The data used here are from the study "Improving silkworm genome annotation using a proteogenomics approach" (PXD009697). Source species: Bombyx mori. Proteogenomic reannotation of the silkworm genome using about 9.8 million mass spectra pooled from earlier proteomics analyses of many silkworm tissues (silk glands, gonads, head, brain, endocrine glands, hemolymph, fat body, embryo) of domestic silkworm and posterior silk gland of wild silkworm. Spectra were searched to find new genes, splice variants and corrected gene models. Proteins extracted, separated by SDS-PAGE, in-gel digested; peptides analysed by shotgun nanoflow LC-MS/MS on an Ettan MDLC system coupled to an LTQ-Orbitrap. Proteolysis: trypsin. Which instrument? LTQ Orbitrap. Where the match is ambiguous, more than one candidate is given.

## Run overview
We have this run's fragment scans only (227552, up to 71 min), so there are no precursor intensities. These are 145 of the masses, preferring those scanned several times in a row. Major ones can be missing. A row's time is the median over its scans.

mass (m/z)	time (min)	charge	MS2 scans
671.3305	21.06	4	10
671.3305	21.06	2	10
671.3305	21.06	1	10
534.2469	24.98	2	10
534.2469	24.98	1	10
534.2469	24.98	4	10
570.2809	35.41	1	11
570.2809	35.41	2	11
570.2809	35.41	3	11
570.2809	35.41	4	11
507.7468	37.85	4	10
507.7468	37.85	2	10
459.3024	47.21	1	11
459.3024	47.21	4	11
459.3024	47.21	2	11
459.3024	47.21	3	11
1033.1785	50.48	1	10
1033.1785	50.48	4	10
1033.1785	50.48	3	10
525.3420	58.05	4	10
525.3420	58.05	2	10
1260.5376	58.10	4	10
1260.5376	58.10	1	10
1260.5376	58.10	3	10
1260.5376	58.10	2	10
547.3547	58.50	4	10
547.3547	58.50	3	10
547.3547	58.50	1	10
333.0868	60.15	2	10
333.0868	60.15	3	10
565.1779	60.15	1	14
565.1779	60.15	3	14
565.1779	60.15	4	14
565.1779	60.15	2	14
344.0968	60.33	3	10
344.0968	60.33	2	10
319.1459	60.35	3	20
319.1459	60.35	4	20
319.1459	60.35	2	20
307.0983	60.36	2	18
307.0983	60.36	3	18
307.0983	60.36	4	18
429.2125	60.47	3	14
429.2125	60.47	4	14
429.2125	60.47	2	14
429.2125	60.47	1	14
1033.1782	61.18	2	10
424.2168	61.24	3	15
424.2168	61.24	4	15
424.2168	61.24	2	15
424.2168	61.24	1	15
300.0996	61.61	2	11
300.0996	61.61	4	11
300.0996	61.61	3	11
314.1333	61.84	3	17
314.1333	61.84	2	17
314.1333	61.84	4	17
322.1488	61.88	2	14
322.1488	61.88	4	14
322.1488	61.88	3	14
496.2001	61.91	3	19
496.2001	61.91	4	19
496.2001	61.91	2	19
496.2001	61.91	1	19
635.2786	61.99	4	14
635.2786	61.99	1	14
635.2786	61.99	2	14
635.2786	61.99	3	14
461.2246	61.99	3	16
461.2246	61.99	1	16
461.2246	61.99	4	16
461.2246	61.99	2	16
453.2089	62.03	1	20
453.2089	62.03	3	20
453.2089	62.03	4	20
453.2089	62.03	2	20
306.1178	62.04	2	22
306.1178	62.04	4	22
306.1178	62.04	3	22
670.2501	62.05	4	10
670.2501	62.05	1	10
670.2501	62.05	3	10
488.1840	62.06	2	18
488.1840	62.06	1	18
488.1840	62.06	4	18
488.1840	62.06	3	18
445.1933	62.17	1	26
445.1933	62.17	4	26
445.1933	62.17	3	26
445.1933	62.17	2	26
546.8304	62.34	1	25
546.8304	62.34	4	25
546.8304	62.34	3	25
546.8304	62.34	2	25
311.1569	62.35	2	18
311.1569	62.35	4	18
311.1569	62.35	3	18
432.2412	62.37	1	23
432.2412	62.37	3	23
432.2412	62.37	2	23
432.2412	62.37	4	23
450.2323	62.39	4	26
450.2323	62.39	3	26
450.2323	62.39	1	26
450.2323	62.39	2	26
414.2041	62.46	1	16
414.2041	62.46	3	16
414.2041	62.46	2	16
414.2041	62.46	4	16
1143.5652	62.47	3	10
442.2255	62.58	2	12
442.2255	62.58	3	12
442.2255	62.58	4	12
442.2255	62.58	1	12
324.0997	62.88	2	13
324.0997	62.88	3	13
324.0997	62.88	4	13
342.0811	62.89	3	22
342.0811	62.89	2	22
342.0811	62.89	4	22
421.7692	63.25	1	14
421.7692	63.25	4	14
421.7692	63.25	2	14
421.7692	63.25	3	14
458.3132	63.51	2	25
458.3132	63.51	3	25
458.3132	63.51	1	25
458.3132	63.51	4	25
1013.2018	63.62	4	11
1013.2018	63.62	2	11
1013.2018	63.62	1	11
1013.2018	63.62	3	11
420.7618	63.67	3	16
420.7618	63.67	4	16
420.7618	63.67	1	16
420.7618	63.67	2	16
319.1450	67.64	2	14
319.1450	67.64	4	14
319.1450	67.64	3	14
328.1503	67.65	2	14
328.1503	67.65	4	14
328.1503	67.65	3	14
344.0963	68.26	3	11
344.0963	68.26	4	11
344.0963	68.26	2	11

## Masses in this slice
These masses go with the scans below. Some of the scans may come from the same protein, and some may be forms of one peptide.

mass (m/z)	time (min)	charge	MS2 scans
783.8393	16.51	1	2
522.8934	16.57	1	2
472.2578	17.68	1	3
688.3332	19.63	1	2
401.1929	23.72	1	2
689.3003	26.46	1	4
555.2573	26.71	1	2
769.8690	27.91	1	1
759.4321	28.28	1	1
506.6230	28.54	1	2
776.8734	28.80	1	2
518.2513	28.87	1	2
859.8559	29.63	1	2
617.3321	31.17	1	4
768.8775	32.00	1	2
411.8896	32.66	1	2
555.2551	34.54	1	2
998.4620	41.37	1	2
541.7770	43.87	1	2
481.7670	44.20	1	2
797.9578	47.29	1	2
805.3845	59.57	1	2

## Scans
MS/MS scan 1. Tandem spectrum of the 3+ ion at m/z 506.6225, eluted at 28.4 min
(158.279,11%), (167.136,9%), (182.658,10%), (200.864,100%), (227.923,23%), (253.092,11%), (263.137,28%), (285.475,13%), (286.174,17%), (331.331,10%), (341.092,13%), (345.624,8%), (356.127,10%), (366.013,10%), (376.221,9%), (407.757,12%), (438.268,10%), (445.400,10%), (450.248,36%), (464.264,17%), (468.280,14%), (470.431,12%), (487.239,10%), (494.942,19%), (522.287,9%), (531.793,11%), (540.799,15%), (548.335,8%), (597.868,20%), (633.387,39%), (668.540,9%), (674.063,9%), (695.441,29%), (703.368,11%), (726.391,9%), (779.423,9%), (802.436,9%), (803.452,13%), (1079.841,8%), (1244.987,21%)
Putative peptide: DHAVVVGVFRPPPK (confidence 0.90)
Ions assigned: 633.387 -> y12^2+; 597.868 -> y11^2+; 540.799 -> b10^2+; 468.280 -> y13^3+; 531.793 -> b10-H2O^2+; 253.092 -> b2; 438.268 -> y4; 548.335 -> y10^2+

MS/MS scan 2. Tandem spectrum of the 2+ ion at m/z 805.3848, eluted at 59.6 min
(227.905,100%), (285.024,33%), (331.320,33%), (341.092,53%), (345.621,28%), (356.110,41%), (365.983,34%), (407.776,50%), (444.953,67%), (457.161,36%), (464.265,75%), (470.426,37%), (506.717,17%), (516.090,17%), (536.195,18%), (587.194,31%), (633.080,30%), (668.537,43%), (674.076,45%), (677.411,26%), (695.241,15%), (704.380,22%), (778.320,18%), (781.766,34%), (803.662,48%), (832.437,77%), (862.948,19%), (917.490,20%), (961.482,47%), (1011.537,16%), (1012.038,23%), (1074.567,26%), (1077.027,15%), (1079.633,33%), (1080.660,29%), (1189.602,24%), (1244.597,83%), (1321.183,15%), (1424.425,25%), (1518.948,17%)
Putative peptide: TN[+0.9840]GFDLQ[+0.9840]GALEDISK (confidence 0.85)
Ions assigned: 832.437 -> y8; 961.482 -> y9; 1074.567 -> y10; 1189.602 -> y11; 704.380 -> y6; 536.195 -> b5; 778.320 -> b7

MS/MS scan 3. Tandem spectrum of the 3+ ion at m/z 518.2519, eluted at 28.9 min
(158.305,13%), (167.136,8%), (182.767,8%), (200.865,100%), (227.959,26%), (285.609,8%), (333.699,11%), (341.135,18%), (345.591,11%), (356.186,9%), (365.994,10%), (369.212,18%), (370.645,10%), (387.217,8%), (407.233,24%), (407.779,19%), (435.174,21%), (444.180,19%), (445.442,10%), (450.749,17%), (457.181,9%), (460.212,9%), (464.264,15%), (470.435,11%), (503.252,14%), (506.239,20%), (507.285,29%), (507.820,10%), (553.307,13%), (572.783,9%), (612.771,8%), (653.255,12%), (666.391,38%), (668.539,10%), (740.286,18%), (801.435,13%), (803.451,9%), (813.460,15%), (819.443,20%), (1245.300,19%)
Putative peptide: RPVQ[+0.9840]ALFSQ[+0.9840]DSM[+15.9949]R (confidence 0.75)
Ions assigned: 666.391 -> b6; 407.233 -> b7^2+; 435.174 -> y7-H2O^2+; 444.180 -> y7^2+; 740.286 -> y6; 450.749 -> b8^2+; 464.264 -> b4-H2O; 813.460 -> b7; 553.307 -> b5; 653.255 -> y5; 333.699 -> b6^2+; 370.645 -> y6^2+; 460.212 -> y4-CH4SO; 572.783 -> b10^2+

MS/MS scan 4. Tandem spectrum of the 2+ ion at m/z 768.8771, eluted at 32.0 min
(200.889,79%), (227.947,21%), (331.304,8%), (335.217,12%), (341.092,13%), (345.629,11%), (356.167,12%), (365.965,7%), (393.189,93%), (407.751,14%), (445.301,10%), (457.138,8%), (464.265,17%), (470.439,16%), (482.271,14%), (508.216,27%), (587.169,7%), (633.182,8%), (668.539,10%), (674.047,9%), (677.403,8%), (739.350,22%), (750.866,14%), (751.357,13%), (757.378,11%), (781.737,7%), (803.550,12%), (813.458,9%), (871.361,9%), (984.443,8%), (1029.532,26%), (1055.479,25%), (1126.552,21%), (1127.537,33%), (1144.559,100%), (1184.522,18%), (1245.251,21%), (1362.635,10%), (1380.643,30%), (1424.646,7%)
Putative peptide: RPVQ[+0.9840]ALFSQ[+0.9840]DSMR (confidence 0.99)
Ions assigned: 1144.559 -> b10; 393.189 -> y3; 1127.537 -> b10-NH3; 1380.643 -> y12; 508.216 -> y4; 1029.532 -> b9; 1055.479 -> y9; 1126.552 -> b10-H2O; 1184.522 -> y10; 464.265 -> b4-H2O; 482.271 -> b4; 335.217 -> b3-H2O; 1362.635 -> b12; 813.458 -> b7; 871.361 -> y7; 984.443 -> y8

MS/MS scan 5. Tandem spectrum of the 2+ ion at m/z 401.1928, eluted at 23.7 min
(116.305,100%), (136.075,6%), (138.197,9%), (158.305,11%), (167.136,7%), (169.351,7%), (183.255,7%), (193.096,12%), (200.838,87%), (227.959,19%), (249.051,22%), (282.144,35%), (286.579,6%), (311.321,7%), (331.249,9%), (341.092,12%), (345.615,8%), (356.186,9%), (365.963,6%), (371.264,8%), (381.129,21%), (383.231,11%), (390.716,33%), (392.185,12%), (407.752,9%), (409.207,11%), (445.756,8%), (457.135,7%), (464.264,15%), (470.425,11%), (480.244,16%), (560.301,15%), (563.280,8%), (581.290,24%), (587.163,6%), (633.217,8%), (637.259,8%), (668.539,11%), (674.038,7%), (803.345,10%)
Putative peptide: GYTAFN[+0.9840]K (confidence 0.90)
Ions assigned: 282.144 -> y5-H2O^2+; 581.290 -> y5; 480.244 -> y4; 392.185 -> precursor-H2O^2+; 193.096 -> a2; 409.207 -> y3; 637.259 -> b6-H2O; 563.280 -> y5-H2O; 136.075 -> Y immonium

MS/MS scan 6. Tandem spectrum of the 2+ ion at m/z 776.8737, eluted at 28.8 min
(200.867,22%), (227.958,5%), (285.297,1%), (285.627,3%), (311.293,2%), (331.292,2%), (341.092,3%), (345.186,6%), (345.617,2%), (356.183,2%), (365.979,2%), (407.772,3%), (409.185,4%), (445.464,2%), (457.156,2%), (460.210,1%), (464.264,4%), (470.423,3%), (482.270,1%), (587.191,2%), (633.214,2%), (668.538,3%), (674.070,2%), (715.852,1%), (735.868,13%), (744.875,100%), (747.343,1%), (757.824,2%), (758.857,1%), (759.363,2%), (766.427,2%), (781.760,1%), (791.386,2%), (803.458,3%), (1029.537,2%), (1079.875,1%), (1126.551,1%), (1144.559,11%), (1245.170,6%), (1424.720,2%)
Putative peptide: RPVQ[+0.9840]ALFSQ[+0.9840]DSM[+15.9949]R (confidence 0.35)
Ions assigned: 744.875 -> precursor-CH4SO^2+; 1144.559 -> b10; 345.186 -> y3-CH4SO; 464.264 -> b4-H2O; 409.185 -> y3; 1029.537 -> b9; 1126.551 -> b10-H2O; 482.270 -> b4

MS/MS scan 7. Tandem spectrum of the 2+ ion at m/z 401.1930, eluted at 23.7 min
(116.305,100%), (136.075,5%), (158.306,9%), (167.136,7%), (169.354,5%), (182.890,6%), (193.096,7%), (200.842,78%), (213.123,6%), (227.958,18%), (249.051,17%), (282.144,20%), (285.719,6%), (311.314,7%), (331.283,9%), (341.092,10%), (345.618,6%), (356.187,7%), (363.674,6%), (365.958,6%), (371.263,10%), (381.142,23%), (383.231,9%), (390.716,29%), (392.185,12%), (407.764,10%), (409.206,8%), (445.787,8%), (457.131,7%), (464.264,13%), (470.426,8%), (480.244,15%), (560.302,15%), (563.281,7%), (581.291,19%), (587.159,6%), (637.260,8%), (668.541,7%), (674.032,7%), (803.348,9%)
Same precursor as scan 5 and at about the same time. Shared peaks include scan 5's y3, y4 and y5.
Putative peptide: GYTAFN[+0.9840]K (confidence 0.95)
Ions assigned: 282.144 -> y5-H2O^2+; 581.291 -> y5; 480.244 -> y4; 392.185 -> precursor-H2O^2+; 409.206 -> y3; 637.260 -> b6-H2O; 193.096 -> a2; 563.281 -> y5-H2O; 363.674 -> y6-H2O^2+; 136.075 -> Y immonium

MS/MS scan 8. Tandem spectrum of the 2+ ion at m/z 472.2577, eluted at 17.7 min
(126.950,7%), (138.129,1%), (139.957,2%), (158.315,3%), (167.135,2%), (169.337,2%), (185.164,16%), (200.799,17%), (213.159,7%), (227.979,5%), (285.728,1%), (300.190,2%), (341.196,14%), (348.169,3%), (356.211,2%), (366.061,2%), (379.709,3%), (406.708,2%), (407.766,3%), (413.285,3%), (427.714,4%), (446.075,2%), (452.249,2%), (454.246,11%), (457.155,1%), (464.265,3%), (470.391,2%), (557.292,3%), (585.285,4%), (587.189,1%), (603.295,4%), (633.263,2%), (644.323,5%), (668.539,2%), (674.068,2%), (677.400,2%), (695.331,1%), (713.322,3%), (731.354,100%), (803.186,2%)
Putative peptide: LVSSSEPPK (confidence 0.95)
Ions assigned: 731.354 -> y7; 185.164 -> a2; 213.159 -> b2; 644.323 -> y6; 585.285 -> b6-H2O; 603.295 -> b6; 557.292 -> y5; 300.190 -> b3; 452.249 -> y4-H2O; 406.708 -> y8-H2O^2+

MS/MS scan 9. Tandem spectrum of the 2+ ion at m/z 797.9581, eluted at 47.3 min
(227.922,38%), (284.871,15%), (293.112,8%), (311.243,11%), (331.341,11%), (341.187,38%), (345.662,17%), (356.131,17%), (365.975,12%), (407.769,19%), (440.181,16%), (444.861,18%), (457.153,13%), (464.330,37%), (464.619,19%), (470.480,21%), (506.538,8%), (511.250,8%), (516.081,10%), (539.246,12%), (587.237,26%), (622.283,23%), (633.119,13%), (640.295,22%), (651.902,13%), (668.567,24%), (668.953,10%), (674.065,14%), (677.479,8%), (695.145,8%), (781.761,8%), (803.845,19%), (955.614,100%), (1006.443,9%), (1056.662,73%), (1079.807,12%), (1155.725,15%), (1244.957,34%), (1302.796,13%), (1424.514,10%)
Putative peptide: YEFVTPLTSLVVVK (confidence 0.90)
Ions assigned: 955.614 -> y9; 1056.662 -> y10; 622.283 -> b5-H2O; 640.295 -> b5; 440.181 -> b3; 1155.725 -> y11; 1302.796 -> y12; 651.902 -> y12^2+; 539.246 -> b4; 293.112 -> b2; 511.250 -> a4

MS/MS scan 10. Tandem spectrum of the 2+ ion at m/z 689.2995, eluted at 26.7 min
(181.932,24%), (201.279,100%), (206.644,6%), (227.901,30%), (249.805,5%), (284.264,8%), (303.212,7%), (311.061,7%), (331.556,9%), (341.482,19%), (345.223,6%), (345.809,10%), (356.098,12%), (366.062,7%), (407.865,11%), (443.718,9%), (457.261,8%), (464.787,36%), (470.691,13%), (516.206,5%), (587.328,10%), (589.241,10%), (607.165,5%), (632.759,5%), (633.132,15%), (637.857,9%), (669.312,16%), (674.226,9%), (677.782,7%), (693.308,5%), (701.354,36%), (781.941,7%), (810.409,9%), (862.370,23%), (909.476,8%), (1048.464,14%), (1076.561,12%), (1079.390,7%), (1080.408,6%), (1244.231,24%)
Putative peptide: ISQ[+0.9840]GQ[+0.9840]C[+58.0055]PGSDGIR (confidence 0.75)
Ions assigned: 701.354 -> y7; 862.370 -> y8; 589.241 -> y11^2+; 345.223 -> y3; 632.759 -> y12^2+; 516.206 -> y10-NH3^2+

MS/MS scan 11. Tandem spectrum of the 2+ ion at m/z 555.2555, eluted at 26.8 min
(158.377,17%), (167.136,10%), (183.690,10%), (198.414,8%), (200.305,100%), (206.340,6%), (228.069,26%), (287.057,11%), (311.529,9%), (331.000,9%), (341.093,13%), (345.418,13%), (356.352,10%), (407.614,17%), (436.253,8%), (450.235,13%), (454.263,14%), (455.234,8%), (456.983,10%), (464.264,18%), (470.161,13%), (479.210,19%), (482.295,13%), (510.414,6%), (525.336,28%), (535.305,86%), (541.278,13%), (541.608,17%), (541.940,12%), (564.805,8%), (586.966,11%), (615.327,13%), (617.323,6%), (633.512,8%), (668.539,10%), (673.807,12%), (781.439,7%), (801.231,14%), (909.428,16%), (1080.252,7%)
Putative peptide: AQ[+0.9840]YEEIAQ[+0.9840]R (confidence 0.40)
Ions assigned: 909.428 -> y7; 617.323 -> y5

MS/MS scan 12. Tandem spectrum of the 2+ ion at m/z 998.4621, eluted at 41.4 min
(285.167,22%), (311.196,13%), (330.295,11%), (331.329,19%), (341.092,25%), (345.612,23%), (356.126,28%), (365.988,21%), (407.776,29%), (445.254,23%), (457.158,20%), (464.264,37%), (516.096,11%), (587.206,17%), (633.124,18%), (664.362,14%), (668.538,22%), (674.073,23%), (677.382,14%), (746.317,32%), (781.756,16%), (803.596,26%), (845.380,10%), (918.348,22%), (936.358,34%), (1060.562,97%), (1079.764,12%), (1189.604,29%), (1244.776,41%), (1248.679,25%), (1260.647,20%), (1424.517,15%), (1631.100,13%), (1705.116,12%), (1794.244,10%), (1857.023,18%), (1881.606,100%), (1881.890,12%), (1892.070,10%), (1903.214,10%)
Putative peptide: ASC[+58.0055]IDSTAQ[+0.9840]PEAVFAAEVK (confidence 0.60)
Ions assigned: 1060.562 -> y10; 936.358 -> b9; 1189.604 -> y11; 918.348 -> b9-H2O; 1260.647 -> y12; 664.362 -> y6

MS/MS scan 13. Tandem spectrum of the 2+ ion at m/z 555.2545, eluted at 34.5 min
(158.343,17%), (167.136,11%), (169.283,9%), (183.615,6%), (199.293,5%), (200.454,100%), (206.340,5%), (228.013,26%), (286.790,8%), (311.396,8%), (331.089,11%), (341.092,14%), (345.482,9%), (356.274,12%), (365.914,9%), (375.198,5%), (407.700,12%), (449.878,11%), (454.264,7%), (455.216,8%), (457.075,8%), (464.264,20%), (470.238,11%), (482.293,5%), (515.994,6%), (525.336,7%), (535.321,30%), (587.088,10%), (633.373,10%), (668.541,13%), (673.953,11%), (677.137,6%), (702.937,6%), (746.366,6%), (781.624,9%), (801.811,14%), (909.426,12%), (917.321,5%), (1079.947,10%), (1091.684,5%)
Putative peptide: AQ[+0.9840]YEEIAQ[+0.9840]R (confidence 0.30)
Ions assigned: 909.426 -> y7; 455.216 -> y7^2+; 746.366 -> y6; 375.198 -> y3

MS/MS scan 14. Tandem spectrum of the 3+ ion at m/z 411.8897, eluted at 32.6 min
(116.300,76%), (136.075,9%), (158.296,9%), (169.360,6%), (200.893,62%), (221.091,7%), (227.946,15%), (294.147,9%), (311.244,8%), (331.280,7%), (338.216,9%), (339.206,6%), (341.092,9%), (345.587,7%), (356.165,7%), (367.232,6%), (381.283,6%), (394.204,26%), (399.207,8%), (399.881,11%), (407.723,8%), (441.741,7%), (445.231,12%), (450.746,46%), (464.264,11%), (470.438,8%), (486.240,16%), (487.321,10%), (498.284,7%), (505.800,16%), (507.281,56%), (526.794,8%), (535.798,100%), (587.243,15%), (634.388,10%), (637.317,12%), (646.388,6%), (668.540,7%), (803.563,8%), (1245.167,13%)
Putative peptide: YGLLSLTSSHR (confidence 0.99)
Ions assigned: 535.798 -> y10^2+; 450.746 -> y8^2+; 394.204 -> y7^2+; 486.240 -> y4; 136.075 -> Y immonium; 294.147 -> y5^2+; 526.794 -> y10-H2O^2+; 399.207 -> y3; 221.091 -> b2; 441.741 -> y8-H2O^2+; 498.284 -> y9-H2O^2+

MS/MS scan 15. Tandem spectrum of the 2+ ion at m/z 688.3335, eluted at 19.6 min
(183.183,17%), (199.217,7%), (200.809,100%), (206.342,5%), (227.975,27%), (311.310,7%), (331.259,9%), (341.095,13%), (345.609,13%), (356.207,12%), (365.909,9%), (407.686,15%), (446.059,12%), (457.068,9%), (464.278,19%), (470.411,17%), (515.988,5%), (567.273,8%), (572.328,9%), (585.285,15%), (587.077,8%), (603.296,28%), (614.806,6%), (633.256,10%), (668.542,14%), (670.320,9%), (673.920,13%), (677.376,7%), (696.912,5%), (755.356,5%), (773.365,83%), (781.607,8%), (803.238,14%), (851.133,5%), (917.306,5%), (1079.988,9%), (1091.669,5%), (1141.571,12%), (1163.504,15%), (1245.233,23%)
Putative peptide: LVSSSEPPKSESE (confidence 0.80)
Ions assigned: 773.365 -> y7; 603.296 -> b6; 1163.504 -> y11; 585.285 -> b6-H2O; 1141.571 -> b11; 614.806 -> b12^2+; 755.356 -> y7-H2O

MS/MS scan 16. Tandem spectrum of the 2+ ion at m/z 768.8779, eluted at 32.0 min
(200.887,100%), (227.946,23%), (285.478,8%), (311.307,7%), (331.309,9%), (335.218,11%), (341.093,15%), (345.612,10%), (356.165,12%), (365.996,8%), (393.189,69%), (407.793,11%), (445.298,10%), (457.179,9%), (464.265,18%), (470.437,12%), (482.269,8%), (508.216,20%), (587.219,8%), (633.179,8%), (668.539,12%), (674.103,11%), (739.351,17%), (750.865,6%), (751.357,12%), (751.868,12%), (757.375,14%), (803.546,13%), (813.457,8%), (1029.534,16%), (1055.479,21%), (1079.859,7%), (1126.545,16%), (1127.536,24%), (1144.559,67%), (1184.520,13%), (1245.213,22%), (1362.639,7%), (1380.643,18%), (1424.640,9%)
Same precursor as scan 4 and at about the same time. Recurring here: that scan's b9, b10, b12, y3, y4, y9, y10 and y12.
Putative peptide: RPVQ[+0.9840]ALFSQ[+0.9840]DSMR (confidence 0.99)
Ions assigned: 393.189 -> y3; 1144.559 -> b10; 1127.536 -> b10-NH3; 1055.479 -> y9; 508.216 -> y4; 464.265 -> b4-H2O; 1380.643 -> y12; 1126.545 -> b10-H2O; 1029.534 -> b9; 1184.520 -> y10; 335.218 -> b3-H2O; 482.269 -> b4; 813.457 -> b7; 1362.639 -> b12

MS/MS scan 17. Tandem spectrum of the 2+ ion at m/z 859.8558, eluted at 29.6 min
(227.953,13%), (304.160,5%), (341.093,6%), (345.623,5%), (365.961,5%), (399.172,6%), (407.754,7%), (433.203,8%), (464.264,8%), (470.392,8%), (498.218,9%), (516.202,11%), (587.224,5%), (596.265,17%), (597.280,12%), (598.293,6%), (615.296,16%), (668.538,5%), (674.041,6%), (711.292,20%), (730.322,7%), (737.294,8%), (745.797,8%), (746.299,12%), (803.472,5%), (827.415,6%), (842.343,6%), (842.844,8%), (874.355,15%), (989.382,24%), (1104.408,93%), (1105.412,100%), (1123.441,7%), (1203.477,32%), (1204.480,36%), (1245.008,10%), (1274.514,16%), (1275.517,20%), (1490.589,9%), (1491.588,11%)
Putative peptide: VESEAVDDYDYEQ[+0.9840]R (confidence 0.99)
Ions assigned: 1105.412 -> y8 13C; 1104.408 -> y8; 1204.480 -> y9 13C; 1203.477 -> y9; 989.382 -> y7; 1275.517 -> y10 13C; 711.292 -> y5; 596.265 -> y4; 1274.514 -> y10; 615.296 -> b6; 874.355 -> y6; 746.299 -> y12^2+ 13C; 597.280 -> b6-H2O; 1491.588 -> y12 13C; 1490.589 -> y12; 498.218 -> b5-H2O; 433.203 -> y3; 745.797 -> y12^2+; 1123.441 -> b10; 730.322 -> b7; 304.160 -> y2

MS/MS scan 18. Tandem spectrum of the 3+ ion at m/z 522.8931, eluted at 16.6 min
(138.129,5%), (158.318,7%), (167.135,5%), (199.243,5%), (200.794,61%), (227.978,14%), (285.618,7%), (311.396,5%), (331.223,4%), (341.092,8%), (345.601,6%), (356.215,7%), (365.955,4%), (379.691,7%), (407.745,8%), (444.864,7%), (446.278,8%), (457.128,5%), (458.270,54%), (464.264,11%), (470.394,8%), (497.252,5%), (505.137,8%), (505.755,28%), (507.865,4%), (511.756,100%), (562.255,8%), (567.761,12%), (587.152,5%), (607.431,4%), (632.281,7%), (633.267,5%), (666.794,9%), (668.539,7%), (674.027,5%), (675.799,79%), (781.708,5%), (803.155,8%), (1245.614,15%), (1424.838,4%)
Putative peptide: SESEC[+58.0055]SKPVSGDAGR (confidence 0.90)
Ions assigned: 675.799 -> y13^2+; 567.761 -> y11^2+; 666.794 -> y13-H2O^2+; 562.255 -> y6; 379.691 -> y8^2+; 632.281 -> y12^2+

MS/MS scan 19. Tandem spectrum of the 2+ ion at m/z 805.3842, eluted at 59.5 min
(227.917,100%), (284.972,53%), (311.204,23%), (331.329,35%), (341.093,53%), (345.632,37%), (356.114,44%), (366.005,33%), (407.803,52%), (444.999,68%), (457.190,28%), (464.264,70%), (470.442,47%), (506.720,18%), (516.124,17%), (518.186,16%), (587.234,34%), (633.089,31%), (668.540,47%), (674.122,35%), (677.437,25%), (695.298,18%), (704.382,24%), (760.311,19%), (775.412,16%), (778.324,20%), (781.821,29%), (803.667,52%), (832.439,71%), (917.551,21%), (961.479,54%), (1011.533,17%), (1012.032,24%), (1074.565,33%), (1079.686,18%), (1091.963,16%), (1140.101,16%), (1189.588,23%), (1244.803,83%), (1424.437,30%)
The same precursor as scan 2 and at about the same time. Recurring here: scan 2's b7, y6, y8, y9, y10 and y11.
Putative peptide: TN[+0.9840]GFDLQ[+0.9840]GALEDISK (confidence 0.85)
Ions assigned: 832.439 -> y8; 961.479 -> y9; 1074.565 -> y10; 704.382 -> y6; 1189.588 -> y11; 778.324 -> b7; 760.311 -> b7-H2O; 775.412 -> y7; 518.186 -> b5-H2O

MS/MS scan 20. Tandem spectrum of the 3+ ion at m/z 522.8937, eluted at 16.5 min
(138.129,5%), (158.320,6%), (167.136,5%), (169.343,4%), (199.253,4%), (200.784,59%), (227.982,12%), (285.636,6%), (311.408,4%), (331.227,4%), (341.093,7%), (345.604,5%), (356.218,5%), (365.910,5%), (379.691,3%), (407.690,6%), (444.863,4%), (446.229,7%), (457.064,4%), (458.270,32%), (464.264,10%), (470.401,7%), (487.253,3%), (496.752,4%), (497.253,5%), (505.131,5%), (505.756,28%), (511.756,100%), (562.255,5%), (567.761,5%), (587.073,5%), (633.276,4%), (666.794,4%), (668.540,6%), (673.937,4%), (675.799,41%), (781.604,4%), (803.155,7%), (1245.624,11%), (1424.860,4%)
The same precursor as scan 18 and at about the same time. Shared peaks include that scan's y6, y8^2+, y11^2+ and y13^2+.
Putative peptide: SESEC[+58.0055]SKPVSGDAGR (confidence 0.90)
Ions assigned: 675.799 -> y13^2+; 562.255 -> y6; 567.761 -> y11^2+; 666.794 -> y13-H2O^2+; 379.691 -> y8^2+; 487.253 -> y10^2+

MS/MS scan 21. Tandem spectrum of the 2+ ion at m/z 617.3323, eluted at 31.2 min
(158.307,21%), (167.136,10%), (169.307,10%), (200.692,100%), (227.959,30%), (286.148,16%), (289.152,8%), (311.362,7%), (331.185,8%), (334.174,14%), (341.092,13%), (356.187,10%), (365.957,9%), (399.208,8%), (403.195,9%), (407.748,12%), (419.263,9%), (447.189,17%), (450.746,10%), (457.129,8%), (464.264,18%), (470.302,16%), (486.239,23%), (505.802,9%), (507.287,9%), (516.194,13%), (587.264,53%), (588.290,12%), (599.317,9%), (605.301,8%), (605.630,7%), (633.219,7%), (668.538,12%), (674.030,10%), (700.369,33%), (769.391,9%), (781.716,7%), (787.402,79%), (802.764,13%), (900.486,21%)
Same neutral mass as scan 14, at another charge. Shared peaks include scan 14's y3, y4 and y8^2+.
Putative peptide: YGLLSLTSSHR (confidence 0.98)
Ions assigned: 787.402 -> y7; 700.369 -> y6; 486.239 -> y4; 900.486 -> y8; 334.174 -> b3; 450.746 -> y8^2+; 769.391 -> y7-H2O; 507.287 -> y9^2+; 399.208 -> y3

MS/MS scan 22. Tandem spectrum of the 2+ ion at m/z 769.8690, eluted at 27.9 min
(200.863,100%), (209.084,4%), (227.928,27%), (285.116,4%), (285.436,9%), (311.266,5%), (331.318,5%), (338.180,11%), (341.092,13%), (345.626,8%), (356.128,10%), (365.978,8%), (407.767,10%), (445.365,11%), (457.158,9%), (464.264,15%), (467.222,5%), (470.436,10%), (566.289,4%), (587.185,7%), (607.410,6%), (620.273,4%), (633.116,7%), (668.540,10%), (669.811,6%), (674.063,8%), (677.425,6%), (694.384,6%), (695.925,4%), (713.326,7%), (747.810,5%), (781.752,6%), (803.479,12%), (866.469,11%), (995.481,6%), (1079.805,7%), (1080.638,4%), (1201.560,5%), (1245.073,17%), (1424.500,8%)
Putative peptide: ISVEN[+0.9840]EGDKVEYR (confidence 0.85)
Ions assigned: 338.180 -> y2; 713.326 -> y12^2+; 694.384 -> y5; 995.481 -> y8; 669.811 -> y11^2+; 1201.560 -> b11; 467.222 -> y3; 566.289 -> y4; 620.273 -> y10^2+

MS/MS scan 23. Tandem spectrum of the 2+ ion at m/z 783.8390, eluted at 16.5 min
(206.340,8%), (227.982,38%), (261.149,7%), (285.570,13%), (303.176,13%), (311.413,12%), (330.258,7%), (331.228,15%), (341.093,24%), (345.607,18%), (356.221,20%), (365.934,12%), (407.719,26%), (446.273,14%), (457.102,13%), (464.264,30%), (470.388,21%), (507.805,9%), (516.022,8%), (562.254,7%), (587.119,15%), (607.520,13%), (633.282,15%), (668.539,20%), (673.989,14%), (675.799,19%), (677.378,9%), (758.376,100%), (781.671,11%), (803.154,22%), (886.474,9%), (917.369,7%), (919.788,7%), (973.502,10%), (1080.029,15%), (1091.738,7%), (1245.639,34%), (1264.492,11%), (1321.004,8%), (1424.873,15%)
Putative peptide: SESEC[+58.0055]SKPVSGDAGR (confidence 0.90)
Ions assigned: 758.376 -> y8; 675.799 -> y13^2+; 303.176 -> y3; 1264.492 -> b12; 973.502 -> y10; 886.474 -> y9; 562.254 -> y6

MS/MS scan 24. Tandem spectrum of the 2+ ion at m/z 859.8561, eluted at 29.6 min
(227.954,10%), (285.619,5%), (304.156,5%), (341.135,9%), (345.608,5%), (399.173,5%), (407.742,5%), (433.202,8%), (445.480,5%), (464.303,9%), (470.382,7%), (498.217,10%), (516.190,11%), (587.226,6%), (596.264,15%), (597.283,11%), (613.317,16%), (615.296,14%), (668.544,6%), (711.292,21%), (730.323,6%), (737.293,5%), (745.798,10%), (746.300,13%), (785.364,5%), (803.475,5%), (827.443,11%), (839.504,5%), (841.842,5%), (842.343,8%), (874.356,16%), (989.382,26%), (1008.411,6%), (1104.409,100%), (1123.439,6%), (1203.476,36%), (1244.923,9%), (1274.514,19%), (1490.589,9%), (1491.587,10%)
Same precursor as scan 17 and at about the same time. Recurring here: scan 17's y5, y6, y7, y8, y9, y10, y12 and y12^2+.
Putative peptide: VESEAVDDYDYEQ[+0.9840]R (confidence 0.98)
Ions assigned: 1104.409 -> y8; 1203.476 -> y9; 989.382 -> y7; 711.292 -> y5; 1274.514 -> y10; 874.356 -> y6; 596.264 -> y4; 615.296 -> b6; 746.300 -> y12^2+ 13C; 597.283 -> b6-H2O; 745.798 -> y12^2+; 498.217 -> b5-H2O; 1491.587 -> y12 13C; 1490.589 -> y12; 433.202 -> y3; 730.323 -> b7; 1123.439 -> b10; 1008.411 -> b9

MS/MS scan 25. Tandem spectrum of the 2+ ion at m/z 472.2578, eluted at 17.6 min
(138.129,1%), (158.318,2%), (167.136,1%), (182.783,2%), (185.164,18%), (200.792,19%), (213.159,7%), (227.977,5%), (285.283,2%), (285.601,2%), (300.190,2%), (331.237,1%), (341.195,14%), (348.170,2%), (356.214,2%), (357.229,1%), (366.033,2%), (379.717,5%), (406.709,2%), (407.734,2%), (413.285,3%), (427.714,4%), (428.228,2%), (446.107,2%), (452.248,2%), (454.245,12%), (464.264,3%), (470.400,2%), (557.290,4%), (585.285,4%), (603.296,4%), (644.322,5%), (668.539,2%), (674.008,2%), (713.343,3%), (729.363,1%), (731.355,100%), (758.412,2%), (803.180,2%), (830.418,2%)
Same precursor as scan 8 and at about the same time. Recurring here: that scan's b2, b3, b6, y5, y6 and y7.
Putative peptide: LVSSSEPPK (confidence 0.99)
Ions assigned: 731.355 -> y7; 185.164 -> a2; 213.159 -> b2; 644.322 -> y6; 603.296 -> b6; 585.285 -> b6-H2O; 557.290 -> y5; 713.343 -> y7-H2O; 406.709 -> y8-H2O^2+; 452.248 -> y4-H2O; 300.190 -> b3; 830.418 -> y8

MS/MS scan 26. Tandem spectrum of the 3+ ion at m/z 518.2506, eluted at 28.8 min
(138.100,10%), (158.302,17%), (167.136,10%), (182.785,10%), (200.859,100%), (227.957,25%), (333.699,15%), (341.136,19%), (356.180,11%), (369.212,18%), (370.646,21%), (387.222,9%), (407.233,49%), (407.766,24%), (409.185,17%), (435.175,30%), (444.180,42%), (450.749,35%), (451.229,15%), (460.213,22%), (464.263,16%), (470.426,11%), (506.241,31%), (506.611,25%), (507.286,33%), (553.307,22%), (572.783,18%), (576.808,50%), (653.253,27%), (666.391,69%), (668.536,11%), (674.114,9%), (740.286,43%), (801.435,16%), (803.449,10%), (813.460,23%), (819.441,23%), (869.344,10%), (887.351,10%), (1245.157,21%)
Relative to scan 4, this peptide measures about 15.99 Da heavier. Recurring here: scan 4's b7. Moved by the same mass: scan 4's y3 to 409.185, y7 to 887.351.
Putative peptide: RPVQ[+0.9840]ALFSQ[+0.9840]DSM[+15.9949]R (confidence 0.75)
Ions assigned: 666.391 -> b6; 407.233 -> b7^2+; 740.286 -> y6; 444.180 -> y7^2+; 450.749 -> b8^2+; 435.175 -> y7-H2O^2+; 653.253 -> y5; 813.460 -> b7; 553.307 -> b5; 460.213 -> y4-CH4SO; 370.646 -> y6^2+; 572.783 -> b10^2+; 409.185 -> y3; 464.263 -> b4-H2O; 333.699 -> b6^2+; 869.344 -> y7-H2O; 887.351 -> y7

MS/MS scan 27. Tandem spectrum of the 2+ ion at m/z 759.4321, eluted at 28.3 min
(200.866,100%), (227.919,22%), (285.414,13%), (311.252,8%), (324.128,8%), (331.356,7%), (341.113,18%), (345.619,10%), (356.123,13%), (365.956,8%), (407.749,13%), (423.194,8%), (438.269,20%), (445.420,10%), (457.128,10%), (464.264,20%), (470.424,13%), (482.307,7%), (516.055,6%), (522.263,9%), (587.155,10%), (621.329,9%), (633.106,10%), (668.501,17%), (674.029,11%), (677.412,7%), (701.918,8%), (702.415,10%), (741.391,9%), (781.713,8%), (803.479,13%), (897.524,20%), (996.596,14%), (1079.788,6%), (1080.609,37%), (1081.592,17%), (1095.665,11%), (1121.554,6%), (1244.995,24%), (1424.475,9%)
Putative peptide: DHAVVVGVFRPPPK (confidence 0.90)
Ions assigned: 897.524 -> y8; 438.269 -> y4; 996.596 -> y9; 1095.665 -> y10; 702.415 -> y13^2+ 13C; 621.329 -> b6; 522.263 -> b5; 701.918 -> y13^2+; 423.194 -> b4; 324.128 -> b3

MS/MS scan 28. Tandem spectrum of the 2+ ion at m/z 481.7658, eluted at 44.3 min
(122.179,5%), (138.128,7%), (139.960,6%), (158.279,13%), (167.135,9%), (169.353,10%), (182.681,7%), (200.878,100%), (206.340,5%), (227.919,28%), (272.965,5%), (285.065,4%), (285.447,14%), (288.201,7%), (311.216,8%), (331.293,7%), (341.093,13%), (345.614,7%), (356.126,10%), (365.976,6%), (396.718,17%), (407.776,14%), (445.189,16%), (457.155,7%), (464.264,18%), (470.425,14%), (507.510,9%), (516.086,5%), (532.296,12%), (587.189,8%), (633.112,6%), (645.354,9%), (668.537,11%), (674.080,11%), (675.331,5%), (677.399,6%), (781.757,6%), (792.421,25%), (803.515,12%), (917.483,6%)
Putative peptide: VAFLEDLR (confidence 0.90)
Ions assigned: 792.421 -> y6; 396.718 -> y6^2+; 645.354 -> y5; 288.201 -> y2; 675.331 -> b6

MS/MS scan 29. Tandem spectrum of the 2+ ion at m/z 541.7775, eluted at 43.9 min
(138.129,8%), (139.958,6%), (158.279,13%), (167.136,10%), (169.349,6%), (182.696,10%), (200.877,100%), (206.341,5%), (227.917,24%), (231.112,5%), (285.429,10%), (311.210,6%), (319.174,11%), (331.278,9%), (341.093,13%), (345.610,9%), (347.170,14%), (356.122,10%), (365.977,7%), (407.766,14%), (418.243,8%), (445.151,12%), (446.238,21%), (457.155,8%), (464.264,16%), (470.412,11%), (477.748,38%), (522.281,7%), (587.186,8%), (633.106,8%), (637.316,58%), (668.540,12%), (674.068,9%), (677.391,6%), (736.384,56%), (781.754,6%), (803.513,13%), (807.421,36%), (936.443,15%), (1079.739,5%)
Putative peptide: AGFAVDEFVK (confidence 0.99)
Ions assigned: 637.316 -> y5; 736.384 -> y6; 477.748 -> y8^2+; 807.421 -> y7; 446.238 -> b5; 936.443 -> b9; 347.170 -> b4; 319.174 -> a4; 418.243 -> a5

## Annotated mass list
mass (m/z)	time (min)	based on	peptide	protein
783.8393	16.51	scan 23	SESEC[+58.0055]SKPVSGDAGR	Inter-alpha-trypsin inhibitor heavy chain H4-like (A0A8R2HM57)
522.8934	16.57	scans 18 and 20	SESEC[+58.0055]SKPVSGDAGR	Inter-alpha-trypsin inhibitor heavy chain H4-like (A0A8R2HM57)
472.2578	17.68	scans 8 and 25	LVSSSEPPK	Inter-alpha-trypsin inhibitor heavy chain H4-like (A0A8R2HM57)
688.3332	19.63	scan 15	LVSSSEPPKSESE (uncertain)	Inter-alpha-trypsin inhibitor heavy chain H4-like (A0A8R2HM57), if the peptide is right
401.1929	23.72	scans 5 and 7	GYTAFN[+0.9840]K	Inter-alpha-trypsin inhibitor heavy chain H4-like (A0A8R2HM57)
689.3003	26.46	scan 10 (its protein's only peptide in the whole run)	ISQ[+0.9840]GQ[+0.9840]C[+58.0055]PGSDGIR (uncertain)	Kazal-type proteinase inhibitor (Q2F5Q6), if the peptide is right (rests on one peptide)
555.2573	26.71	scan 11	AQ[+0.9840]YEEIAQ[+0.9840]R (only a guess)	KRT2 of Homo sapiens (or a close relative), a contaminant, if the peptide is right
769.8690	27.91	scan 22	ISVEN[+0.9840]EGDKVEYR	rRNA 2'-O-methyltransferase fibrillarin (A0A8R2AJ05)
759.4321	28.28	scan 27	DHAVVVGVFRPPPK	rRNA 2'-O-methyltransferase fibrillarin (A0A8R2AJ05)
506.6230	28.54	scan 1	DHAVVVGVFRPPPK	rRNA 2'-O-methyltransferase fibrillarin (A0A8R2AJ05)
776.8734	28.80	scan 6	RPVQ[+0.9840]ALFSQ[+0.9840]DSM[+15.9949]R (only a guess)	Inter-alpha-trypsin inhibitor heavy chain H4-like (A0A8R2HM57), if the peptide is right
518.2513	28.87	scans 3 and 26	RPVQ[+0.9840]ALFSQ[+0.9840]DSM[+15.9949]R (uncertain)	Inter-alpha-trypsin inhibitor heavy chain H4-like (A0A8R2HM57), if the peptide is right
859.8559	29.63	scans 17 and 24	VESEAVDDYDYEQ[+0.9840]R	Inter-alpha-trypsin inhibitor heavy chain H4-like (A0A8R2HM57)
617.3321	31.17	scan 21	YGLLSLTSSHR	Inter-alpha-trypsin inhibitor heavy chain H4-like (A0A8R2HM57)
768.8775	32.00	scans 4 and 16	RPVQ[+0.9840]ALFSQ[+0.9840]DSMR	Inter-alpha-trypsin inhibitor heavy chain H4-like (A0A8R2HM57)
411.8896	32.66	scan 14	YGLLSLTSSHR	Inter-alpha-trypsin inhibitor heavy chain H4-like (A0A8R2HM57)
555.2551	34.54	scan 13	AQ[+0.9840]YEEIAQ[+0.9840]R (only a guess)	KRT2 of Homo sapiens (or a close relative), a contaminant, if the peptide is right
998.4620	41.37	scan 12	ASC[+58.0055]IDSTAQ[+0.9840]PEAVFAAEVK (uncertain)	rRNA 2'-O-methyltransferase fibrillarin (A0A8R2AJ05), if the peptide is right
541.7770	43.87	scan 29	AGFAVDEFVK	6-phosphogluconate dehydrogenase, decarboxylating (Q1HPX8)
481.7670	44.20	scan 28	VAFLEDLR	6-phosphogluconate dehydrogenase, decarboxylating (Q1HPX8)
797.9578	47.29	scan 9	YEFVTPLTSLVVVK	Inter-alpha-trypsin inhibitor heavy chain H4-like (A0A8R2HM57)
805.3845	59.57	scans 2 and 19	TN[+0.9840]GFDLQ[+0.9840]GALEDISK	Aspartate aminotransferase (Q1HQC7)

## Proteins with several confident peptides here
- Scans 1, 22 and 27: 2 peptides of rRNA 2'-O-methyltransferase fibrillarin (101742289, A0A8R2AJ05). These scans cover residues 119-131 and 301-314 of its 315 residues. Scan 12 may belong here too.
- Scans 4, 5, 7, 8, 9, 14, 16, 17, 18, 20, 21, 23, 24 and 25: 7 peptides of Inter-alpha-trypsin inhibitor heavy chain H4-like (A0A8R2HM57). These scans cover residues 664-677, 698-708, 736-769 and 835-858 of its 898 residues. Scans 3, 6, 15 and 26 may belong here too.
- Scans 28 and 29: 2 peptides of 6-phosphogluconate dehydrogenase, decarboxylating (733113, Q1HPX8). These scans cover residues 79-88 and 317-324 of its 483 residues.